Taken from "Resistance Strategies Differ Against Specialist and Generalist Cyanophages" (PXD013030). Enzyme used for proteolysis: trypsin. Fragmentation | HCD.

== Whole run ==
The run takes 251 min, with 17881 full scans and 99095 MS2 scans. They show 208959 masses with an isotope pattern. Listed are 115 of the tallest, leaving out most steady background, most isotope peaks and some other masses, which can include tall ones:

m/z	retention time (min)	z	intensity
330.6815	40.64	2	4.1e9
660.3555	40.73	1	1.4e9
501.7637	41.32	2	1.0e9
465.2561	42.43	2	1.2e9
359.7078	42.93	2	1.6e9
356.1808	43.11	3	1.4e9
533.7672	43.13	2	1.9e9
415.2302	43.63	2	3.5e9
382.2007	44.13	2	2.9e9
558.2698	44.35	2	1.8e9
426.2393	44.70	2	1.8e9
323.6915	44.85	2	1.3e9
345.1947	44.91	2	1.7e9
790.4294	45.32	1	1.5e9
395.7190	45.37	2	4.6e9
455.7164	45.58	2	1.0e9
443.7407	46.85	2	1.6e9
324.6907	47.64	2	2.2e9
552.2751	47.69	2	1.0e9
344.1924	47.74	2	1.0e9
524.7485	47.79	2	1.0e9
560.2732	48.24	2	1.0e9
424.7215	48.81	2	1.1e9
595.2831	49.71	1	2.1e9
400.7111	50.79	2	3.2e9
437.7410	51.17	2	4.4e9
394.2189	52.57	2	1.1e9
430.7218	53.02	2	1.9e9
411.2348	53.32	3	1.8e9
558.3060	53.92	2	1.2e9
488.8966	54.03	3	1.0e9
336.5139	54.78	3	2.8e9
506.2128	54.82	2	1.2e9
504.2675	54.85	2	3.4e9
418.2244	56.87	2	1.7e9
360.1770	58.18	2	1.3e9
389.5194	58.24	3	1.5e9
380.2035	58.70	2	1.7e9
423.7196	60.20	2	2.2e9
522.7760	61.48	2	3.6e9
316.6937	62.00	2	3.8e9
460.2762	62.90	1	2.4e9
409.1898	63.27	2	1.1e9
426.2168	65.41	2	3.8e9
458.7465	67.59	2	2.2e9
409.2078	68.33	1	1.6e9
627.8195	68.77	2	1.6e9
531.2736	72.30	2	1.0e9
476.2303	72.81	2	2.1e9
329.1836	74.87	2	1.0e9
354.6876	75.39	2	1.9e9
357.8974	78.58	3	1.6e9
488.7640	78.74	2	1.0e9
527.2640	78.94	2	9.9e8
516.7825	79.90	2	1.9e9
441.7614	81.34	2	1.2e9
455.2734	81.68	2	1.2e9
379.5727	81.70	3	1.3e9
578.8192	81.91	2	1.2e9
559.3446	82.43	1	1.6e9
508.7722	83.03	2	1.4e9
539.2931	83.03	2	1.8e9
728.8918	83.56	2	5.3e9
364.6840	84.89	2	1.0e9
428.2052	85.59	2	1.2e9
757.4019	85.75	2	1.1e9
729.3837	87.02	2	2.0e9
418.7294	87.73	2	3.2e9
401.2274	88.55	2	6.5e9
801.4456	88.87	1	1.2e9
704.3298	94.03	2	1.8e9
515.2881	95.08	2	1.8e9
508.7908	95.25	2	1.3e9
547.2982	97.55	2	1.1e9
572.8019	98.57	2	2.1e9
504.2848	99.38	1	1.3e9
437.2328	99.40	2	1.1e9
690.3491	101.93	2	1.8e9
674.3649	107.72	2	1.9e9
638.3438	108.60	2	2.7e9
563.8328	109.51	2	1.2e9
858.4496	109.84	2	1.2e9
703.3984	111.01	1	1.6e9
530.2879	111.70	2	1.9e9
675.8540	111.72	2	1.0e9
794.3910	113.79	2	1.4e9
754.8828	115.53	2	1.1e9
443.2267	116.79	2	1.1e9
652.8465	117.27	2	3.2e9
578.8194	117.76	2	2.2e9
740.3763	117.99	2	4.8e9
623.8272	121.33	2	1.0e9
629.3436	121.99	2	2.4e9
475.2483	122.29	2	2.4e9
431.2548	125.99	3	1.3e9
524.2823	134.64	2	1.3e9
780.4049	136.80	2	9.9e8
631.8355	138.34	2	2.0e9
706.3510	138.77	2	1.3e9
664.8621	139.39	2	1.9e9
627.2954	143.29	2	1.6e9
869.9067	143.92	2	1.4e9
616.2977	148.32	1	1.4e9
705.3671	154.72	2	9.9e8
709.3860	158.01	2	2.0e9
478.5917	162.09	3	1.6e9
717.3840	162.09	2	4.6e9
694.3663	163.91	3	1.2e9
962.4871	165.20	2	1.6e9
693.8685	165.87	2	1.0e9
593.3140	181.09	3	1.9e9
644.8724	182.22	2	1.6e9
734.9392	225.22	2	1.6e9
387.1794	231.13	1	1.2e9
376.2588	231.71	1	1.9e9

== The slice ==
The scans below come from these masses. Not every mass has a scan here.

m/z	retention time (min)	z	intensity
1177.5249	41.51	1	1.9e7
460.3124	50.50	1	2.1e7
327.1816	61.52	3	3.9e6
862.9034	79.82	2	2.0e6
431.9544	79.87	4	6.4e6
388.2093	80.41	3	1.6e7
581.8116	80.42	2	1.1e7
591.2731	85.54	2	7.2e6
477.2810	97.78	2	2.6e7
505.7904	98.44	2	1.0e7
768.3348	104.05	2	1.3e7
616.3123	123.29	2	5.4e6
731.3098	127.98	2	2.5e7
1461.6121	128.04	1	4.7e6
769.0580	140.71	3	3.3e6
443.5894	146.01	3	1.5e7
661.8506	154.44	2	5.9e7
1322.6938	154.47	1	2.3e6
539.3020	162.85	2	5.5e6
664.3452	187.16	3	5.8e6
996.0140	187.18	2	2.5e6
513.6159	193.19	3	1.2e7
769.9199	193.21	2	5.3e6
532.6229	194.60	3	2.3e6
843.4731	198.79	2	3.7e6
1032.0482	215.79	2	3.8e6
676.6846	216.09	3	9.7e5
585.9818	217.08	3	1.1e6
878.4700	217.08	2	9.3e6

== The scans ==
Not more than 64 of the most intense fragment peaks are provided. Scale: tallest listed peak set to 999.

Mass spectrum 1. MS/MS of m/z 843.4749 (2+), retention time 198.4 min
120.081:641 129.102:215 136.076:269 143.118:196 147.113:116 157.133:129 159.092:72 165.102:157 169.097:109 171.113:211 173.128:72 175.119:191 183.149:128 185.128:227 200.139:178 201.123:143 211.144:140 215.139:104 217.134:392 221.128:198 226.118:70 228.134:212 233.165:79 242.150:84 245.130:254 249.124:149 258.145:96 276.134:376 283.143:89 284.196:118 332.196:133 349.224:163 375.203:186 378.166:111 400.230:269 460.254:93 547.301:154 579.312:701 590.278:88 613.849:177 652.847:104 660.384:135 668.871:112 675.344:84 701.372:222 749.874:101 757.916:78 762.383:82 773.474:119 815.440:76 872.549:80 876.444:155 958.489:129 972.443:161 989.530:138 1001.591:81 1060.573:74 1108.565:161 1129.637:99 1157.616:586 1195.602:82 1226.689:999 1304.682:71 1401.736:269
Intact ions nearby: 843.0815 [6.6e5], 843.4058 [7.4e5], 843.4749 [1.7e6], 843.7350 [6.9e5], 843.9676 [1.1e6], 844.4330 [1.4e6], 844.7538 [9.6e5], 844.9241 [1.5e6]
What each peak is: y1 +R at 175.119, y3 +PQ at 400.230, y4 +F at 547.301, y5 +L at 660.384, y6 +I at 773.474, y8 +EV at 1001.591, y10 +GA at 1129.637, y11 +P at 1226.689, y11^2+ at 613.849, b2 +LA at 185.128, b3 +F at 332.196, b4 +Q at 460.254, y12-H2O^2+ at 668.871, a2 at 157.133, int PGA at 226.118, immonium F at 120.081
Suggested sequence: LAFQPGAEVILFPQR
Assignment confidence: confident, 99%

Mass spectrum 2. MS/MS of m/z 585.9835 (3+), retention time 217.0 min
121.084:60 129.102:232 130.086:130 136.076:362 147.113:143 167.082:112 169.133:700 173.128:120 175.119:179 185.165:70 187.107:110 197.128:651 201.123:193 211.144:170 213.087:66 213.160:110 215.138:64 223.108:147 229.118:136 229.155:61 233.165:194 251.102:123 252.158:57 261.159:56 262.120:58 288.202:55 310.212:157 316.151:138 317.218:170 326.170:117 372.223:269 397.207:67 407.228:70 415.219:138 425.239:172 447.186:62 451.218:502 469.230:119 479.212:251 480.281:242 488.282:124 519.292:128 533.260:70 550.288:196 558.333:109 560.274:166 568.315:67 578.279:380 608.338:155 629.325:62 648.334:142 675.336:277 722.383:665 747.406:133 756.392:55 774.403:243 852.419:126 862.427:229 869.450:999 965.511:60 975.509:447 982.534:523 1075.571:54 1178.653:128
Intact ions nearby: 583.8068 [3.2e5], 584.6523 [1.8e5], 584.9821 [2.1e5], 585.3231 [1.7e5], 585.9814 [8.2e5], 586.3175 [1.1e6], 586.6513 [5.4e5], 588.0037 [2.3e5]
What each peak is: y1 +K at 147.113, y3 +GL at 317.218, y4 +Y at 480.281, y5 +Q at 608.338, y6 +N at 722.383, y7 +F at 869.450, y8 +L at 982.534, y10 +PV at 1178.653, b2 +YS at 251.102, b4 +LD at 479.212, b5 +V at 578.279, b6 +P at 675.336, b7 +V at 774.403, y1-H2O at 129.102, y1-NH3 at 130.086, y7-NH3 at 852.419, y8-NH3 at 965.511, b5-H2O at 560.274, b7-H2O at 756.392, a2 at 223.108, a4 at 451.218, a5 at 550.288, int VP-CO at 169.133, int SL-CO at 173.128, int VL-CO at 185.165, int VP at 197.128, int SL at 201.123, int VL at 213.160, int LD at 229.118, int LF-CO at 233.165, int LF at 261.159, int FN at 262.120, int PVL at 310.212, int SLD at 316.151, int SLDV at 415.219, int LDVP at 425.239, immonium Y at 136.076
Suggested sequence: YSLDVPVLFNQYGLK
Assignment confidence: confident, 99%

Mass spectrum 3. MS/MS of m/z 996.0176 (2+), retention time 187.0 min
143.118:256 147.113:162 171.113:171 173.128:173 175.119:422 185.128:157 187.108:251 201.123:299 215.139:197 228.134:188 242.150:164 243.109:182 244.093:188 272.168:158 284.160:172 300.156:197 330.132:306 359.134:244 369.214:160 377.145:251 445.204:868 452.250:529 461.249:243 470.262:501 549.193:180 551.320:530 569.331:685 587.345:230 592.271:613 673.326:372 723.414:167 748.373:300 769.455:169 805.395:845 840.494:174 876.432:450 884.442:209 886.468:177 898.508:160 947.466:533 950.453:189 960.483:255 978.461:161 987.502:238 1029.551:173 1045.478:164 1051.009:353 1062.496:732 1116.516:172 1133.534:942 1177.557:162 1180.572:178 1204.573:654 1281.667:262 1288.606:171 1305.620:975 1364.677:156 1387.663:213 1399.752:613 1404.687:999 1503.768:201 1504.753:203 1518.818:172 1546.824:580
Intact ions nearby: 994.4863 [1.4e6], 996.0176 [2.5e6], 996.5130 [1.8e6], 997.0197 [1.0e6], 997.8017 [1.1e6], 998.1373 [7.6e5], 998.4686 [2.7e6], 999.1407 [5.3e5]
What each peak is: y4 at 445.204, y5 +F at 592.271, y6 +R at 748.373, y7 +G at 805.395, y8 +A at 876.432, y9 +A at 947.466, y10 +D at 1062.496, y11 +A at 1133.534, y12 +A at 1204.573, y13 +T at 1305.620, y14 +V at 1404.687, y15 +V at 1503.768, b2 +SV at 187.108, b6 at 587.345, b15 at 1399.752, b16 +F at 1546.824, y2-H2O at 243.109, y2-NH3 at 244.093, y10-NH3 at 1045.478, y11-NH3 at 1116.516, y14-NH3 at 1387.663, b4-H2O at 369.214, b5-H2O at 470.262, b6-H2O at 569.331, a16 at 1518.818, precursor-NH3^2+ at 987.502, int VT-CO at 173.128, int VT at 201.123
Suggested sequence: SVVTTVVTAADAAGRFPSQN
Assignment confidence: confident, 99%

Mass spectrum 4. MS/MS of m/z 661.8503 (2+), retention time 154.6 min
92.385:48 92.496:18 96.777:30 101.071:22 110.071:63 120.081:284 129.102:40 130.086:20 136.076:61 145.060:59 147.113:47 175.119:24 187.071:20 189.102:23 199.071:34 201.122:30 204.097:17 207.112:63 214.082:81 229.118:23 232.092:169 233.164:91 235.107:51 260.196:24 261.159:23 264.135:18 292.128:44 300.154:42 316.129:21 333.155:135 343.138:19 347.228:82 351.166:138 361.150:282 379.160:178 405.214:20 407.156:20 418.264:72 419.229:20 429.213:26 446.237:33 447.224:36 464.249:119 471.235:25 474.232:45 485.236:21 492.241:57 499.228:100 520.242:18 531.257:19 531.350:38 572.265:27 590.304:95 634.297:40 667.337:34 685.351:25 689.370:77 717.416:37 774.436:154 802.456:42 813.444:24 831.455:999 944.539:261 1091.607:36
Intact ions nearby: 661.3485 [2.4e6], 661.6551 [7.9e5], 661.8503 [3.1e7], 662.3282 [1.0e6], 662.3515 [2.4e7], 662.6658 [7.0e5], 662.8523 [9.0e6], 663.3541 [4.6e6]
What each peak is: y1 +K at 147.113, y2 +L at 260.196, y3 +S at 347.228, y4 +A at 418.264, y5 +L at 531.350, y7 +GE at 717.416, y8 +G at 774.436, y9 +G at 831.455, y10 +I at 944.539, y11 +F at 1091.607, b2 +SG at 145.060, b3 +S at 232.092, b4 +F at 379.160, b5 +I at 492.241, y1-H2O at 129.102, y1-NH3 at 130.086, y9-H2O at 813.444, b3-H2O at 214.082, b4-H2O at 361.150, b5-H2O at 474.232, b6-H2O at 531.257, a3 at 204.097, a4 at 351.166, a5 at 464.249, int GE at 187.071, int SL at 201.122, int SF-CO at 207.112, int FI-CO at 233.164, int SF at 235.107, int FI at 261.159, int GSF at 292.128, int GEL at 300.154, int GSFI at 405.214, immonium F at 120.081
Suggested sequence: SGSFIGGGELASLK
Assignment confidence: confident, 99%

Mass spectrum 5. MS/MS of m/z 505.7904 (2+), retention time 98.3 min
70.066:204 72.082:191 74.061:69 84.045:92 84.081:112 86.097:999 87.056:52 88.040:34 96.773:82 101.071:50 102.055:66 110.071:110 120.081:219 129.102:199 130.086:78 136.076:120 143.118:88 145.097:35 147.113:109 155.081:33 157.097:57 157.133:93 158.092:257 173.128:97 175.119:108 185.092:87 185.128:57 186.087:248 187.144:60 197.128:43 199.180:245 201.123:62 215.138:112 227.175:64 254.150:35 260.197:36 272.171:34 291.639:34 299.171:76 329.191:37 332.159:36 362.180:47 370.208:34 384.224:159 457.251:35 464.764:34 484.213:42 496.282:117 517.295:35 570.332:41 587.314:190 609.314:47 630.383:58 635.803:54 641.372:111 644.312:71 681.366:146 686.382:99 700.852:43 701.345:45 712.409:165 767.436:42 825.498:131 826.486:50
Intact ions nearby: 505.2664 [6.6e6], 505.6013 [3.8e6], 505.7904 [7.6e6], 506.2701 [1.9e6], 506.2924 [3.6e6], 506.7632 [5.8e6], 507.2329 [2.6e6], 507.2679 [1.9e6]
What each peak is: y1 +R at 175.119, y2 +P at 272.171, y3 +G at 329.191, y4 +Q at 457.251, y5 +I at 570.332, y6 +A at 641.372, y7 +A at 712.409, y8 +L at 825.498, b2 +[Carbamidomethyl]-GA at 186.087, b3 +L at 299.171, b4 +A at 370.208, a1 at 87.056, a2 at 158.092, int AAIQ at 384.224, immonium P at 70.066, immonium Q-NH3 at 84.045, immonium L/I at 86.097, immonium Q at 101.071
Suggested sequence: [Carbamidomethyl]-GALAAIQGPR
Assignment confidence: likely, 70%

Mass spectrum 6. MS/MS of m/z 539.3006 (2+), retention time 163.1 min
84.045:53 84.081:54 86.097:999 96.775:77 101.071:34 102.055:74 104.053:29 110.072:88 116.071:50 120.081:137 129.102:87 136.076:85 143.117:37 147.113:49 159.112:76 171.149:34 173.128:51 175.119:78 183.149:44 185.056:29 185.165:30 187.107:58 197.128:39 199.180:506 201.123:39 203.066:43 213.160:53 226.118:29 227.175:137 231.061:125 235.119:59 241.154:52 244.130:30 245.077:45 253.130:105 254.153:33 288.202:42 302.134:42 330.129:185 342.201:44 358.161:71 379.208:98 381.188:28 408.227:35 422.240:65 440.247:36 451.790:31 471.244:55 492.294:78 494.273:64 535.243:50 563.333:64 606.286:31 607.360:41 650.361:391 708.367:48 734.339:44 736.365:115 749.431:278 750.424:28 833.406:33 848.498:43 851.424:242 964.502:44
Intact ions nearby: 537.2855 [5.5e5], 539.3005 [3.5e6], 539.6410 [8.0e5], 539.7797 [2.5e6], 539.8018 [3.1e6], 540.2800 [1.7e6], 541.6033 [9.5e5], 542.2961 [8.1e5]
What each peak is: y1 +P at 116.071, y2 +H at 253.130, y3 +Q at 381.188, y4 +L at 494.273, y5 +L at 607.360, y7 +DE at 851.424, y8 +L at 964.502, b2 +LL at 227.175, b3 +D at 342.201, b4 +E at 471.244, y2-H2O at 235.119, y7-H2O at 833.406, a2 at 199.180, int DE at 245.077, int LDE at 358.161, int LQH at 379.208, int LLQH at 492.294, immonium E-H2O at 84.045, immonium L/I at 86.097, immonium Q at 101.071, immonium E at 102.055, immonium H at 110.072
Suggested sequence: LLDELLQHP
Assignment confidence: confident, 99%

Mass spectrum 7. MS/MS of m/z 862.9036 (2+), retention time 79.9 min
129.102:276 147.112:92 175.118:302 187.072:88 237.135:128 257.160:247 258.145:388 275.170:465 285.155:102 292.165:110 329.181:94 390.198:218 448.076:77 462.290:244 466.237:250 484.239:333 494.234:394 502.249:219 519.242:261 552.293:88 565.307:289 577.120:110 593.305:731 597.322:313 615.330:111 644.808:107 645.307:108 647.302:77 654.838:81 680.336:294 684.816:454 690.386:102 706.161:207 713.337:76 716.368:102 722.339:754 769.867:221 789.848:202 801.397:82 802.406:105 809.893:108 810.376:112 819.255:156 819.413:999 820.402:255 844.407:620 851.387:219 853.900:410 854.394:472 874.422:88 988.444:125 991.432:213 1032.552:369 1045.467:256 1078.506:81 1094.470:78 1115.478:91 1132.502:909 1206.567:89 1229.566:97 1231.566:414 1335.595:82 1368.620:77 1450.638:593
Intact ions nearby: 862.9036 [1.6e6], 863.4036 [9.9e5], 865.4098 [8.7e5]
What each peak is: y1 +K at 147.112, y2 +Q at 275.170, y3 +D at 390.198, y4 +E at 519.242, y5 +Q at 647.302, y7 +GF at 851.387, y8 +H at 988.444, y9 +G at 1045.467, y10 +S at 1132.502, y11 +V at 1231.566, y12 +H at 1368.620, y12^2+ at 684.816, y14^2+ +GI at 769.867, b2 +GE at 187.072, b5 +GIH at 494.234, b6 +V at 593.305, b7 +S at 680.336, b9 +GH at 874.422, b11 +GF at 1078.506, b12 +Q at 1206.567, b13 +E at 1335.595, b14 +D at 1450.638, b15^2+ +Q at 789.848, y1-H2O at 129.102, y2-H2O at 257.160, y2-NH3 at 258.145, y10-NH3 at 1115.478, a5 at 466.237, a6 at 565.307, precursor-H2O^2+ at 853.900, precursor-NH3^2+ at 854.394, int HV at 237.135
Suggested sequence: GEGIHVSGHGFQEDQK
Assignment confidence: confident, 99%

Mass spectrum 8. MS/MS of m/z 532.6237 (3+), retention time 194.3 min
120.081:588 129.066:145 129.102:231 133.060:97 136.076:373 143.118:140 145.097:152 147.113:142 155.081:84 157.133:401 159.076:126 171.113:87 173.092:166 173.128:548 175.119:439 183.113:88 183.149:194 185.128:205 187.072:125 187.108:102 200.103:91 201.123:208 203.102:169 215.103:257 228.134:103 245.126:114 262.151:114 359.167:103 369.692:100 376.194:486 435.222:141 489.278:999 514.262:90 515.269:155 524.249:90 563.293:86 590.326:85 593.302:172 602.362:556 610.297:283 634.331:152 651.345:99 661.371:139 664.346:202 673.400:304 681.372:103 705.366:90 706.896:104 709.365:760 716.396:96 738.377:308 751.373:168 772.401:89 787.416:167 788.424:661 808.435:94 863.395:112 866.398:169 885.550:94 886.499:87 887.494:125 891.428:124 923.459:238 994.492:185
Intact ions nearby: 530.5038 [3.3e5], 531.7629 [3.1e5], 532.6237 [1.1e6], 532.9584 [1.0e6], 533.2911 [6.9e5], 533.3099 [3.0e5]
What each peak is: y1 +R at 175.119, y2 +S at 262.151, y3 +N at 376.194, y4 +I at 489.278, y5 +L at 602.362, y6 +A at 673.400, y7 +D at 788.424, y8 +V at 887.494, b5 at 610.297, b6 +V at 709.365, b7 +V at 808.435, b8 +D at 923.459, b9 +A at 994.492, y2-NH3 at 245.126, y3-NH3 at 359.167, a6 at 681.372, int AL-CO at 157.133, int DA-CO at 159.076, int AL at 185.128, int DA at 187.072, int VD-CO at 187.108, int VD at 215.103, int IN at 228.134, immonium F at 120.081, immonium Y at 136.076
Suggested sequence: K[Carbamidomethyl]GFYGVVDALINSR
Assignment confidence: unlikely, 15%
Runners-up: [Carbamidomethyl]-KGFYGVVDALINSR [unlikely, 10%]
The peaks do not settle the modification site.

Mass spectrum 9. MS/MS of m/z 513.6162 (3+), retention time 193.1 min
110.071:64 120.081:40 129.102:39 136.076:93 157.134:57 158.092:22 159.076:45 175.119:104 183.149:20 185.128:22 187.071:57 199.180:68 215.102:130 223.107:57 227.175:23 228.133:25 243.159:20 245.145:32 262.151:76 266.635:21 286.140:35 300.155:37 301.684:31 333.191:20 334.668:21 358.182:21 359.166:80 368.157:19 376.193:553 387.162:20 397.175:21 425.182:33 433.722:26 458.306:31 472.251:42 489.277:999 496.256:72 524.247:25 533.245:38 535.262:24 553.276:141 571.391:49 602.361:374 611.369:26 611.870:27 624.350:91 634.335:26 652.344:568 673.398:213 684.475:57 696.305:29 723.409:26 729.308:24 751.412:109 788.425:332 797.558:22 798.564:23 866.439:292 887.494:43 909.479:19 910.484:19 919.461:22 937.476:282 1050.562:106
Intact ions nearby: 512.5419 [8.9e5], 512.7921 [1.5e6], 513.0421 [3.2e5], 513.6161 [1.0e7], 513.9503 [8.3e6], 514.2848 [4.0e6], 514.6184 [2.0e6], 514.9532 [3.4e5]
What each peak is: y1 +R at 175.119, y2 +S at 262.151, y3 +N at 376.193, y4 +I at 489.277, y4^2+ at 245.145, y5 +L at 602.361, y5^2+ at 301.684, y6 +A at 673.398, y7 +D at 788.425, y8 +V at 887.494, b3 +KGF at 333.191, b4 +Y at 496.256, b5 +G at 553.276, b6 +V at 652.344, b7 +V at 751.412, b8 +D at 866.439, b8^2+ at 433.722, b9 +A at 937.476, b10 +L at 1050.562, y1-NH3 at 158.092, y3-H2O at 358.182, y3-NH3 at 359.166, y4-NH3 at 472.251, b5-H2O at 535.262, b6-H2O at 634.335, b9-H2O at 919.461, a6 at 624.350, a9 at 909.479, int AL-CO at 157.134, int DA-CO at 159.076, int AL at 185.128, int DA at 187.071, int LI-CO at 199.180, int VD at 215.102, int LI at 227.175, int IN at 228.133, int VDA at 286.140, int DAL at 300.155, int GFY at 368.157, int GFYG at 425.182, immonium F at 120.081, immonium Y at 136.076, a9 isotope at 910.484
Suggested sequence: KGFYGVVDALINSR
Assignment confidence: confident, 99%

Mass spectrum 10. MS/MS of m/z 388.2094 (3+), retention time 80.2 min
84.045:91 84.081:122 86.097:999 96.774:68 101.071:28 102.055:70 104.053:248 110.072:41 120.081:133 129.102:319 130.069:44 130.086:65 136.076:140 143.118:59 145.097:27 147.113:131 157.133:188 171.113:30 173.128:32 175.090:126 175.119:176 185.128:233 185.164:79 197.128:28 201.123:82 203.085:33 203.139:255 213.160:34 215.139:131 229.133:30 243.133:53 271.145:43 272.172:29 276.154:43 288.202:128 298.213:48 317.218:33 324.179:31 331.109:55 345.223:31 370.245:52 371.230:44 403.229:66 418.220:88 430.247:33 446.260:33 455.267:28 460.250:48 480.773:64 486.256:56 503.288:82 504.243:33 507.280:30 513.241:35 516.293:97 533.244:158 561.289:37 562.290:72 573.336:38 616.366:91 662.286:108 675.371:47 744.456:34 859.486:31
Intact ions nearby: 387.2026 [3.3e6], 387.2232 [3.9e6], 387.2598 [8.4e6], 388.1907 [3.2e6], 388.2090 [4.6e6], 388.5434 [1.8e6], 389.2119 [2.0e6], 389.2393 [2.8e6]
What each peak is: y1 +K at 147.113, y3 +GI at 317.218, y4 +E at 446.260, y6 +LG at 616.366, y7 +K at 744.456, y8 +D at 859.486, y8^2+ at 430.247, y9^2+ +T at 480.773, y10^2+ +A at 516.293, b2 +MA at 203.085, y1-H2O at 129.102, y1-NH3 at 130.086, y5-NH3 at 486.256, y10-H2O^2+ at 507.280, a2 at 175.090, immonium E-H2O at 84.045, immonium K-NH3 at 84.081, immonium L/I at 86.097, immonium E at 102.055, immonium M at 104.053
Suggested sequence: MATDKLGEGIK
Assignment confidence: confident, 99%

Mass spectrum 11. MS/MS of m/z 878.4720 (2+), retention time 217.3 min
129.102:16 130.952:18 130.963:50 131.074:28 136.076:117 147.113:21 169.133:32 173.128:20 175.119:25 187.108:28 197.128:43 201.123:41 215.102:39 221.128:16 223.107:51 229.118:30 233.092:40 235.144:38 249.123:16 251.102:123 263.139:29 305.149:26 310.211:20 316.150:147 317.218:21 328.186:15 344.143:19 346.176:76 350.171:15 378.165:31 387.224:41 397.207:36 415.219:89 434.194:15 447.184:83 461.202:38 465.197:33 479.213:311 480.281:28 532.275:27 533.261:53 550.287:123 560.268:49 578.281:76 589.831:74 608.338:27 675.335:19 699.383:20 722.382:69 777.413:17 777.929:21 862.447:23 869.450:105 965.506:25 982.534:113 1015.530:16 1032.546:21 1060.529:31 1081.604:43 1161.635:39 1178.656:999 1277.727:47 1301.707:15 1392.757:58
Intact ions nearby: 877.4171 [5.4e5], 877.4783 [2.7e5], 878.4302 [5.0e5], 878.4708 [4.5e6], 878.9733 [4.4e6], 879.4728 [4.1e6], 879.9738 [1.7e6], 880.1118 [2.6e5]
The same neutral mass as scan 2, in a different charge state and at about the same time. The peaks in common include scan 2's y1, y3, y4, y5, y6, y7, y8 and y10.
What each peak is: y1 +K at 147.113, y3 +GL at 317.218, y4 +Y at 480.281, y5 +Q at 608.338, y6 +N at 722.382, y7 +F at 869.450, y8 +L at 982.534, y9 +V at 1081.604, y10 +P at 1178.656, y10^2+ at 589.831, y11 +V at 1277.727, y12 +D at 1392.757, b2 +YS at 251.102, b4 +LD at 479.213, b5 +V at 578.281, b6 +P at 675.335, y1-H2O at 129.102, y8-NH3 at 965.506, y10-NH3 at 1161.635, b2-H2O at 233.092, b3-H2O at 346.176, b4-H2O at 461.202, b5-H2O at 560.268, a2 at 223.107, a5 at 550.287, int VP-CO at 169.133, int SL-CO at 173.128, int DV-CO at 187.108, int VP at 197.128, int SL at 201.123, int DV at 215.102, int LD at 229.118, int PVL at 310.211, int SLD at 316.150, int LDV at 328.186, int SLDV at 415.219, int PVLFNQ at 699.383, immonium Y at 136.076
Suggested sequence: YSLDVPVLFNQYGLK
Assignment confidence: confident, 99%

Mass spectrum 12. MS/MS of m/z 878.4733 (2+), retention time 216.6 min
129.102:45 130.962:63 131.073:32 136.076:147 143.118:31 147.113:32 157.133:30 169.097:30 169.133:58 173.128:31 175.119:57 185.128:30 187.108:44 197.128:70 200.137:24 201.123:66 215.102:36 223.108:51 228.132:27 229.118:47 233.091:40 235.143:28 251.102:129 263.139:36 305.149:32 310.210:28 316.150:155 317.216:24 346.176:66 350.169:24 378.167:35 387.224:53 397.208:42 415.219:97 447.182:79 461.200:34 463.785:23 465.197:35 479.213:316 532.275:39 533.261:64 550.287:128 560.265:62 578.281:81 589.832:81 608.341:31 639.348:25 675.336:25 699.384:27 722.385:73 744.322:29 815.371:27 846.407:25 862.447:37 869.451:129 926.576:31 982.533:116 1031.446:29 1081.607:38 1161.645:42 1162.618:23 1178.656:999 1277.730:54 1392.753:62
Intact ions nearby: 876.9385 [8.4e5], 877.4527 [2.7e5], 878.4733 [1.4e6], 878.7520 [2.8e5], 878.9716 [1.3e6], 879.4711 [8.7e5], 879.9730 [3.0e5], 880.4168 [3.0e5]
The same precursor as scan 11. Shared peaks include scan 11's y6, y7, y8, y9, y10, y10^2+, y11 and y12.
What each peak is: y1 +K at 147.113, y3 +GL at 317.216, y5 +QY at 608.341, y6 +N at 722.385, y7 +F at 869.451, y8 +L at 982.533, y9 +V at 1081.607, y10 +P at 1178.656, y10^2+ at 589.832, y11 +V at 1277.730, y12 +D at 1392.753, b2 +YS at 251.102, b4 +LD at 479.213, b5 +V at 578.281, b6 +P at 675.336, y1-H2O at 129.102, b2-H2O at 233.091, b3-H2O at 346.176, b4-H2O at 461.200, a2 at 223.108, a5 at 550.287, int VP-CO at 169.133, int SL-CO at 173.128, int DV-CO at 187.108, int VP at 197.128, int SL at 201.123, int DV at 215.102, int LD at 229.118, int PVL at 310.210, int SLD at 316.150, int SLDV at 415.219, int PVLFNQ at 699.384, immonium Y at 136.076
Suggested sequence: YSLDVPVLFNQYGLK
Assignment confidence: confident, 99%

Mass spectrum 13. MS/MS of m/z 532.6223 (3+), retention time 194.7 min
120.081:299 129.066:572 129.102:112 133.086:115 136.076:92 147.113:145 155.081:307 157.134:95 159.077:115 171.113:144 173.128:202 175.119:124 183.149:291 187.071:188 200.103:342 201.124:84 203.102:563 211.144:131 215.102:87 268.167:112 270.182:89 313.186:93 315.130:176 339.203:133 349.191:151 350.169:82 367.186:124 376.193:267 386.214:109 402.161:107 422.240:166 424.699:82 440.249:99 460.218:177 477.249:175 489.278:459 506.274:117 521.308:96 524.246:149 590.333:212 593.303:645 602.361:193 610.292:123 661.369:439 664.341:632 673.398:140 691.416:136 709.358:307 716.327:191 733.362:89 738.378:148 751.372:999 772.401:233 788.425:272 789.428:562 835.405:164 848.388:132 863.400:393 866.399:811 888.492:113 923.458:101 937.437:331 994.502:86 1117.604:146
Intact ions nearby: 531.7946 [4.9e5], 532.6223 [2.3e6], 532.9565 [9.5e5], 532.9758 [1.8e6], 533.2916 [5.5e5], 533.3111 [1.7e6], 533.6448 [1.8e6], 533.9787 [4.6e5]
What each peak is: y1 +R at 175.119, y3 +NS at 376.193, y4 +I at 489.278, y5 +L at 602.361, y6 +A at 673.398, y7 +D at 788.425, b5 at 610.292, b6 +V at 709.358, b8 +VD at 923.458, b9 +A at 994.502, immonium F at 120.081, immonium Y at 136.076
Suggested sequence: K[Carbamidomethyl]GFYGVVDALINSR
Assignment confidence: unlikely, 20%
Runners-up: [Carbamidomethyl]-KGFYGVVDALINSR [unlikely, 5%]
The peaks do not settle the modification site.

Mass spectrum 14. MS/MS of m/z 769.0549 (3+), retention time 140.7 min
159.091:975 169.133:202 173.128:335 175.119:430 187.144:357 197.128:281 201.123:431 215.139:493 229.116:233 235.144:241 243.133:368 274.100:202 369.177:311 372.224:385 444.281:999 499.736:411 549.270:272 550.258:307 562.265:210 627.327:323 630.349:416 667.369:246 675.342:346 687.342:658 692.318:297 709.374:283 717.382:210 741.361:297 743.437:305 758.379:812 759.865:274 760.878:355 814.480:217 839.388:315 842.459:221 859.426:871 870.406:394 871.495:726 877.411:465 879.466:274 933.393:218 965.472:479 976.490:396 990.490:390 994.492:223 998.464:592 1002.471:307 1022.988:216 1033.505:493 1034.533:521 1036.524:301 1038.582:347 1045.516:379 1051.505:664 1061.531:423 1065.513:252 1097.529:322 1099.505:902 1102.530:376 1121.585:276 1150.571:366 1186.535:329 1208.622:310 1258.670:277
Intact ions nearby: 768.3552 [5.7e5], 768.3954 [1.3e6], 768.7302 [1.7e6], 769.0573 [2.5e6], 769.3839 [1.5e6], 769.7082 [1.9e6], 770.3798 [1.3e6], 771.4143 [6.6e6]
What each peak is: y4 at 444.281, y6 +AD at 630.349, y7 +L at 743.437, y7^2+ at 372.224, y8 +A at 814.480, y9 +G at 871.495, y10 +Y at 1034.533, y11 +S at 1121.585, y12 +S at 1208.622, b7 at 741.361, b8 +E at 870.406, b9 +Q at 998.464, b9^2+ at 499.736, b10 +V at 1097.529, b10^2+ at 549.270, y14-H2O^2+ at 709.374, y19-NH3^2+ at 994.492
Suggested sequence: NADRVNAEQVSSYGALADPSLK
Assignment confidence: confident, 99%

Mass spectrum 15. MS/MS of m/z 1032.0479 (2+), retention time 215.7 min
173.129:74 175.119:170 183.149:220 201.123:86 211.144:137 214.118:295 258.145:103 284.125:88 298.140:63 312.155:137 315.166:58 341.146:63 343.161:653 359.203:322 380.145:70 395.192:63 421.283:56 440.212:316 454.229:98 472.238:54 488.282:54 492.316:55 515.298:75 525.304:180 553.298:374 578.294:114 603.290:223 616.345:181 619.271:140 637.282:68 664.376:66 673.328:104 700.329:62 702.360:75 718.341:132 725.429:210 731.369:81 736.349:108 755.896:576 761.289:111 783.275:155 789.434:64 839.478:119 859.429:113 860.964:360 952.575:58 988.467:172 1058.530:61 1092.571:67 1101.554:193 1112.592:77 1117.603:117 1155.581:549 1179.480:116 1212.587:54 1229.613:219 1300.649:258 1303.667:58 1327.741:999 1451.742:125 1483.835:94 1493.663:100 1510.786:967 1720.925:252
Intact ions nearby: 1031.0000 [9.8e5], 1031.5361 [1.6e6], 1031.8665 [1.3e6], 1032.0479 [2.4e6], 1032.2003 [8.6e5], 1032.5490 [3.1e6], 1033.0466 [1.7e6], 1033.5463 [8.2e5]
What each peak is: y1 +R at 175.119, y4 +ELA at 488.282, y6 +GA at 616.345, y7 +D at 731.369, y8 +Q at 859.429, y9 +E at 988.467, y10 +L at 1101.554, y11 +Q at 1229.613, y12 +A at 1300.649, y14 +PL at 1510.786, y14^2+ at 755.896, y16 +PL at 1720.925, y16^2+ at 860.964, b2 +[Carbamidomethyl]-VG at 214.118, b3 +E at 343.161, b4 +P at 440.212, b5 +L at 553.298, y11-NH3 at 1212.587, a3 at 315.166, a5 at 525.304, int PL-CO at 183.149, int PL at 211.144, int GEP at 284.125, int PLPL at 421.283, int PLPLA at 492.316
Suggested sequence: [Carbamidomethyl]-VGEPLPLAQLEQDGAELAR
Assignment confidence: possible, 40%

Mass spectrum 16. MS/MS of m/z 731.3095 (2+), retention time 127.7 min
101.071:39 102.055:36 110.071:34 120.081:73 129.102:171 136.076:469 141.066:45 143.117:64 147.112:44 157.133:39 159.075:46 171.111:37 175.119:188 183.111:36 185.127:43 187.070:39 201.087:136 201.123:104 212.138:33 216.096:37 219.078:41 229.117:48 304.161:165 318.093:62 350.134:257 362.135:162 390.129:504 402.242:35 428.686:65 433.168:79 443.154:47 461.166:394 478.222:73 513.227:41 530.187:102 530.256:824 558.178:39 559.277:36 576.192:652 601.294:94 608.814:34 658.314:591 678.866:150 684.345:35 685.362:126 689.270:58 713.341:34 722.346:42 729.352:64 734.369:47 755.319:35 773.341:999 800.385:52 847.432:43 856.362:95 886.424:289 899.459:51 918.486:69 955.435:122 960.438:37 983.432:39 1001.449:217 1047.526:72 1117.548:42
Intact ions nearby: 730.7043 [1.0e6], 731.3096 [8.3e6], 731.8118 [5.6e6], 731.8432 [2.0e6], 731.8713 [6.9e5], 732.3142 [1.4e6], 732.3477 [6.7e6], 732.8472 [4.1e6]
What each peak is: y1 +R at 175.119, y2 +E at 304.161, y4 +PE at 530.256, y5 +A at 601.294, y6 +G at 658.314, y7 +D at 773.341, y8 +I at 886.424, y9 +D at 1001.449, b3 +[Gln->pyro-Glu]-QDY at 390.129, b4 +A at 461.166, b5 +D at 576.192, b6 +I at 689.270, y4-NH3 at 513.227, y9-H2O at 983.432, b4-H2O at 443.154, b5-H2O at 558.178, a3 at 362.135, a4 at 433.168, int AD-CO at 159.075, int AD at 187.070, int DI-CO at 201.123, int DI at 229.117, int DYA at 350.134, immonium Q at 101.071, immonium E at 102.055, immonium Y at 136.076
Suggested sequence: [Gln->pyro-Glu]-QDYADIDGAPEER
Assignment confidence: confident, 99%

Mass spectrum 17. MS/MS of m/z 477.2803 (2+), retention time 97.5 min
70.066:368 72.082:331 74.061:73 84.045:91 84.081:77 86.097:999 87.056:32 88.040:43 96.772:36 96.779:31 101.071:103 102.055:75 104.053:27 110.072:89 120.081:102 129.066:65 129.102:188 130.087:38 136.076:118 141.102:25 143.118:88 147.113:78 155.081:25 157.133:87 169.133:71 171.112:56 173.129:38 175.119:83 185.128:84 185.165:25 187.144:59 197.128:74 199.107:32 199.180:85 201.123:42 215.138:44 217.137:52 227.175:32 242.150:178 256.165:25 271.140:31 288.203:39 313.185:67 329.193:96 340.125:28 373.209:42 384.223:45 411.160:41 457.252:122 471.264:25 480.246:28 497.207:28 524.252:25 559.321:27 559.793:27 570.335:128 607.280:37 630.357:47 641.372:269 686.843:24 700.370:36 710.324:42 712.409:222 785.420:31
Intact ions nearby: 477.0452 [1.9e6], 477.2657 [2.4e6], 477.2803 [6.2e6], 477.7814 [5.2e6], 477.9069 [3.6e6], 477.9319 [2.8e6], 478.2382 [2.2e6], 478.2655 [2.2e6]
What each peak is: y1 +R at 175.119, y3 +GP at 329.193, y4 +Q at 457.252, y5 +I at 570.335, y6 +A at 641.372, y7 +A at 712.409, b2 +GA at 129.066, b3 +L at 242.150, b4 +A at 313.185, b5 +A at 384.223, a2 at 101.071, int GP at 155.081, int AL-CO at 157.133, int AL at 185.128, int ALA at 256.165, immonium P at 70.066, immonium Q-NH3 at 84.045, immonium L/I at 86.097
Suggested sequence: GALAAIQGPR
Assignment confidence: confident, 99%

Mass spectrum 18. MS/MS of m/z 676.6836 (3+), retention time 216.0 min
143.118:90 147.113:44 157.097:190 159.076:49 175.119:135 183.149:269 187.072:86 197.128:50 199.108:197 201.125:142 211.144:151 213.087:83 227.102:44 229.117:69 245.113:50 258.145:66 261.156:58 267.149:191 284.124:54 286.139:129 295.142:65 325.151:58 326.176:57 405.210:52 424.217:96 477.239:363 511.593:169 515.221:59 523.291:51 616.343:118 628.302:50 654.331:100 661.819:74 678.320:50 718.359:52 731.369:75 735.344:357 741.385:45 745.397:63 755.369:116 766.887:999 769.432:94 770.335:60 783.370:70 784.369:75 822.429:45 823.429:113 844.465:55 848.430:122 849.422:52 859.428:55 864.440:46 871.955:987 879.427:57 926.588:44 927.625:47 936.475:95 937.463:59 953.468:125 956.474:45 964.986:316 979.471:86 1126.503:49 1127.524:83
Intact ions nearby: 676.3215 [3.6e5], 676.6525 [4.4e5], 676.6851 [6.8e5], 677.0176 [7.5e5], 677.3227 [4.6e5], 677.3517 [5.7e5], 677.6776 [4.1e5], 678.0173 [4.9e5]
What each peak is: y1 +R at 175.119, y6 at 616.343, y7 +D at 731.369, y8 +Q at 859.428, y12^2+ at 661.819, y13^2+ +L at 718.359, y14^2+ +P at 766.887, y15^2+ +L at 823.429, y16^2+ +P at 871.955, y17^2+ +E at 936.475, y18^2+ +G at 964.986, b2 +VG at 157.097, b3 +E at 286.139, y18-NH3^2+ at 956.474, a3 at 258.145, int GE-CO at 159.076, int PL-CO at 183.149, int GE at 187.072, int EP-CO at 199.108, int PL at 211.144, int EP at 227.102, int GEP at 284.124
Suggested sequence: VGEPLPLAQLEQDGAELAR plus a sodium ion in place of a proton (+21.982 Da), site not determined
Assignment confidence: probable, 90%

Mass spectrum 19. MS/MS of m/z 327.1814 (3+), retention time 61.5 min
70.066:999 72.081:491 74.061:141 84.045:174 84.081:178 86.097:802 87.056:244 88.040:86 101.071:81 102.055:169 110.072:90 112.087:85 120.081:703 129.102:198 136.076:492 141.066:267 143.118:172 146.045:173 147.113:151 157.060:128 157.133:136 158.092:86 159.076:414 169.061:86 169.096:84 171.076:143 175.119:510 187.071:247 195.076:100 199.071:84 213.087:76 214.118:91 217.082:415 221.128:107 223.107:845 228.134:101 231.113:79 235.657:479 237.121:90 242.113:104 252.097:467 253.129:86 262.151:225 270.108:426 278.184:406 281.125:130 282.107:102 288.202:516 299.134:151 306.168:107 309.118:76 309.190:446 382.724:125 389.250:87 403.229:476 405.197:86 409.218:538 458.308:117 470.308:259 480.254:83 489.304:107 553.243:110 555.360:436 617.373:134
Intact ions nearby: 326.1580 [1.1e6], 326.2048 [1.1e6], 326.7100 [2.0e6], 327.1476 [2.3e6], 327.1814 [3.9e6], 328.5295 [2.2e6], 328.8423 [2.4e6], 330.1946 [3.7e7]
What each peak is: y1 +R at 175.119, y5 at 617.373, y5^2+ at 309.190, y6^2+ +F at 382.724, y1-NH3 at 158.092, b2-NH3 at 199.071, a1 at 87.056, immonium T at 74.061, immonium K-NH3 at 84.081, immonium L/I at 86.097, immonium R-NH3 at 112.087, immonium F at 120.081
Suggested sequence: NTFSNLKR
Assignment confidence: probable, 90%

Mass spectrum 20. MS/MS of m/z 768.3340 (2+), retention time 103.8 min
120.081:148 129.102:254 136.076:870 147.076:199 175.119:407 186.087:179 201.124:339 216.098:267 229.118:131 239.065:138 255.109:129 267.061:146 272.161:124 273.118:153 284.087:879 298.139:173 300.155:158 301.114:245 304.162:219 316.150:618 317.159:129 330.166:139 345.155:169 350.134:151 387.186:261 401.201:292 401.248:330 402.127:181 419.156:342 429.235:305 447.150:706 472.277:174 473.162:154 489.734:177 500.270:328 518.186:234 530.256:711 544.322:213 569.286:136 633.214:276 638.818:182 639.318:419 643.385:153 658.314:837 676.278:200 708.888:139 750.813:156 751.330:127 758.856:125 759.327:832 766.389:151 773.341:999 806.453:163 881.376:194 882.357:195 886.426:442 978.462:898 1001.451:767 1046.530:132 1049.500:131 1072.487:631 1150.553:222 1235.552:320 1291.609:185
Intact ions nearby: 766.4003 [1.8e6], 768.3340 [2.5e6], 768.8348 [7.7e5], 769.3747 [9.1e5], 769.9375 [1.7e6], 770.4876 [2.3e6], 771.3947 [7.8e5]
What each peak is: y1 +R at 175.119, y2 +E at 304.162, y4 +PE at 530.256, y6 +GA at 658.314, y7 +D at 773.341, y8 +I at 886.426, y9 +D at 1001.451, y10 +A at 1072.487, y11 +Y at 1235.552, b2 +QD[Carbamidomethyl] at 301.114, b2-NH3 at 284.087, b3-NH3 at 447.150, b4-NH3 at 518.186, b5-NH3 at 633.214, a2 at 273.118, precursor-H2O^2+ at 759.327, int DI-CO at 201.124, int DI at 229.118, int APE at 298.139, int ADI at 300.155, int YAD at 350.134, immonium Y at 136.076
Suggested sequence: QD[Carbamidomethyl]YADIDGAPEER
Assignment confidence: unlikely, 35%
Runners-up: [Carbamidomethyl]-QDYADIDGAPEER [unlikely, 25%]
The peaks do not settle the modification site.

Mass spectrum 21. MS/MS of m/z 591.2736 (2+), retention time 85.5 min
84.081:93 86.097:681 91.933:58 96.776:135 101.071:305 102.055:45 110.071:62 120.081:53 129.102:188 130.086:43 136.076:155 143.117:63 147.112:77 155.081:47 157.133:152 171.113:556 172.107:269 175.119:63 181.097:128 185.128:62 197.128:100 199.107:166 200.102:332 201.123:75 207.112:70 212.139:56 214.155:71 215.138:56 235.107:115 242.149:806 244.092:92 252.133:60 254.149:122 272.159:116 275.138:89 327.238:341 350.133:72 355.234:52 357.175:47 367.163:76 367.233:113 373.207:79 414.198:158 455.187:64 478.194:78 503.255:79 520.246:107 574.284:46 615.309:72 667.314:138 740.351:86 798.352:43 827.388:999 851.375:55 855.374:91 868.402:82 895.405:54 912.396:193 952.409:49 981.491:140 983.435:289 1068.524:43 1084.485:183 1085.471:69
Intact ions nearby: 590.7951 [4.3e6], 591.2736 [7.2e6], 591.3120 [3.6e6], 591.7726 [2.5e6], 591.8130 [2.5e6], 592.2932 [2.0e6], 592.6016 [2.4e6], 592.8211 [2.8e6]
What each peak is: y1 +R at 175.119, y5 at 520.246, y6 +F at 667.314, y7 +M at 798.352, y8 +G at 855.374, y9 +G at 912.396, y10 +A at 983.435, y11 +T at 1084.485, b2 +PT at 199.107, b2-H2O at 181.097, b3-H2O at 252.133, a2 at 171.113, a3 at 242.149, immonium F at 120.081
Suggested sequence: PTAGGMFGSNSR
Assignment confidence: confident, 99%

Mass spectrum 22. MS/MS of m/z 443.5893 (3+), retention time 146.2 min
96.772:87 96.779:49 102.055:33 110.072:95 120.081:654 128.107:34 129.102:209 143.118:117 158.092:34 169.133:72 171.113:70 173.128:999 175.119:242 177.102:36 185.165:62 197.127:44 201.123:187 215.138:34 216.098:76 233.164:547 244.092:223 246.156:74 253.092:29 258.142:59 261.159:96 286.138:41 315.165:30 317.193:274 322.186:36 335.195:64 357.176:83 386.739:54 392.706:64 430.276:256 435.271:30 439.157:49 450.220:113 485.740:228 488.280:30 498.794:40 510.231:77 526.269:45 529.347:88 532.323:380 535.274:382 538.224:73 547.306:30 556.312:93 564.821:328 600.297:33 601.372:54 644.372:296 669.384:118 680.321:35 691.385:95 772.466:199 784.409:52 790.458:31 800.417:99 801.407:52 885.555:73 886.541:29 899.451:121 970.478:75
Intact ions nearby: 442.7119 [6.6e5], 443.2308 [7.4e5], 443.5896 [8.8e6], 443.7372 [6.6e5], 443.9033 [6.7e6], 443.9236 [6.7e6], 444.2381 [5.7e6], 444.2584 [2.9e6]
What each peak is: y1 +R at 175.119, y2 +A at 246.156, y3 +A at 317.193, y4 +L at 430.276, y5 +V at 529.347, y6 +D at 644.372, y7 +K at 772.466, y7^2+ at 386.739, y8 +I at 885.555, y10^2+ +NE at 564.821, b2 +SL at 201.123, b3 +N at 315.165, b7 at 800.417, y1-NH3 at 158.092, y9-H2O^2+ at 498.794, y10-NH3^2+ at 556.312, a2 at 173.128, int NE-CO at 216.098, int NE at 244.092, int LNE at 357.176, immonium E at 102.055
Suggested sequence: SLNEIKDVLAAR
Assignment confidence: confident, 99%
Probably mixed in: FIVADDHPLFR (3+), giving b2 at 261.159, y2 at 322.186, y3 at 435.271, y4 at 532.323, y5 at 669.384, y6 at 784.409, y8 at 970.478

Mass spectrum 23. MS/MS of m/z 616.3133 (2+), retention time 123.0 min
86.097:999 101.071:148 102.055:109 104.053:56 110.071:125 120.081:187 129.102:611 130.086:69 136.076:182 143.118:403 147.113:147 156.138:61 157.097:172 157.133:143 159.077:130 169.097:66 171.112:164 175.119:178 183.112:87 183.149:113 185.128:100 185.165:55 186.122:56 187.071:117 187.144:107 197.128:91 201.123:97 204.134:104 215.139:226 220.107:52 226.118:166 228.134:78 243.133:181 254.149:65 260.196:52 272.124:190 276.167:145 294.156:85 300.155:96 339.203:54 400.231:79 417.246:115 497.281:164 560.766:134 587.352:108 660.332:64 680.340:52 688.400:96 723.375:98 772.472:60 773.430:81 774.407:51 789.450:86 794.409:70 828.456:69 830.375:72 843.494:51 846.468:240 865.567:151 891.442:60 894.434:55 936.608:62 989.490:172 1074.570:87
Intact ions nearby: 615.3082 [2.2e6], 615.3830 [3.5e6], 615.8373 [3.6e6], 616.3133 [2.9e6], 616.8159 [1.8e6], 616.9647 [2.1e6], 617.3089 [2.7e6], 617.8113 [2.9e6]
What each peak is: y1 +K at 147.113, y2 +L at 260.196, y8 at 843.494, b2 +DA at 187.071, y1-H2O at 129.102, y1-NH3 at 130.086, a2 at 159.077, immonium L/I at 86.097, immonium Q at 101.071, immonium E at 102.055
Suggested sequence: DASDAAQLAELK
Assignment confidence: likely, 65%

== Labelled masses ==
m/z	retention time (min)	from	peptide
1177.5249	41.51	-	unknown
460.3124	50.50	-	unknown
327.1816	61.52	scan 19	NTFSNLKR
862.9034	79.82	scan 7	GEGIHVSGHGFQEDQK
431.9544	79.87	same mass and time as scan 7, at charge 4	GEGIHVSGHGFQEDQK
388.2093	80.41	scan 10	MATDKLGEGIK
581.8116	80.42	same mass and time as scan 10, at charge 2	MATDKLGEGIK
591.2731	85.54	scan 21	PTAGGMFGSNSR
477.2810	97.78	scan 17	GALAAIQGPR
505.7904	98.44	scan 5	[Carbamidomethyl]-GALAAIQGPR (uncertain)
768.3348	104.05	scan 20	QD[Carbamidomethyl]YADIDGAPEER (only a guess)
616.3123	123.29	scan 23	DASDAAQLAELK (uncertain)
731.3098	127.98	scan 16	[Gln->pyro-Glu]-QDYADIDGAPEER
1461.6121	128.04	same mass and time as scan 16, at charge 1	[Gln->pyro-Glu]-QDYADIDGAPEER
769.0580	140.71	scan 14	NADRVNAEQVSSYGALADPSLK
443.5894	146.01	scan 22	SLNEIKDVLAAR
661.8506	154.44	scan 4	SGSFIGGGELASLK
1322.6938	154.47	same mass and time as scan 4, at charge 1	SGSFIGGGELASLK
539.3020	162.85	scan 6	LLDELLQHP
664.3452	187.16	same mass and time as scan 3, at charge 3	SVVTTVVTAADAAGRFPSQN
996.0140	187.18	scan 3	SVVTTVVTAADAAGRFPSQN
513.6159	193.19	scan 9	KGFYGVVDALINSR
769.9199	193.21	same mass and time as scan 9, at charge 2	KGFYGVVDALINSR
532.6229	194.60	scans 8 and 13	K[Carbamidomethyl]GFYGVVDALINSR (only a guess)
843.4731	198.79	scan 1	LAFQPGAEVILFPQR
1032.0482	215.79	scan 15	[Carbamidomethyl]-VGEPLPLAQLEQDGAELAR (only a guess)
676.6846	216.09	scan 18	VGEPLPLAQLEQDGAELAR, carrying a sodium ion in place of a proton (+21.982 Da) at an undetermined site
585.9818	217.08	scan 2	YSLDVPVLFNQYGLK
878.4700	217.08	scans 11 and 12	YSLDVPVLFNQYGLK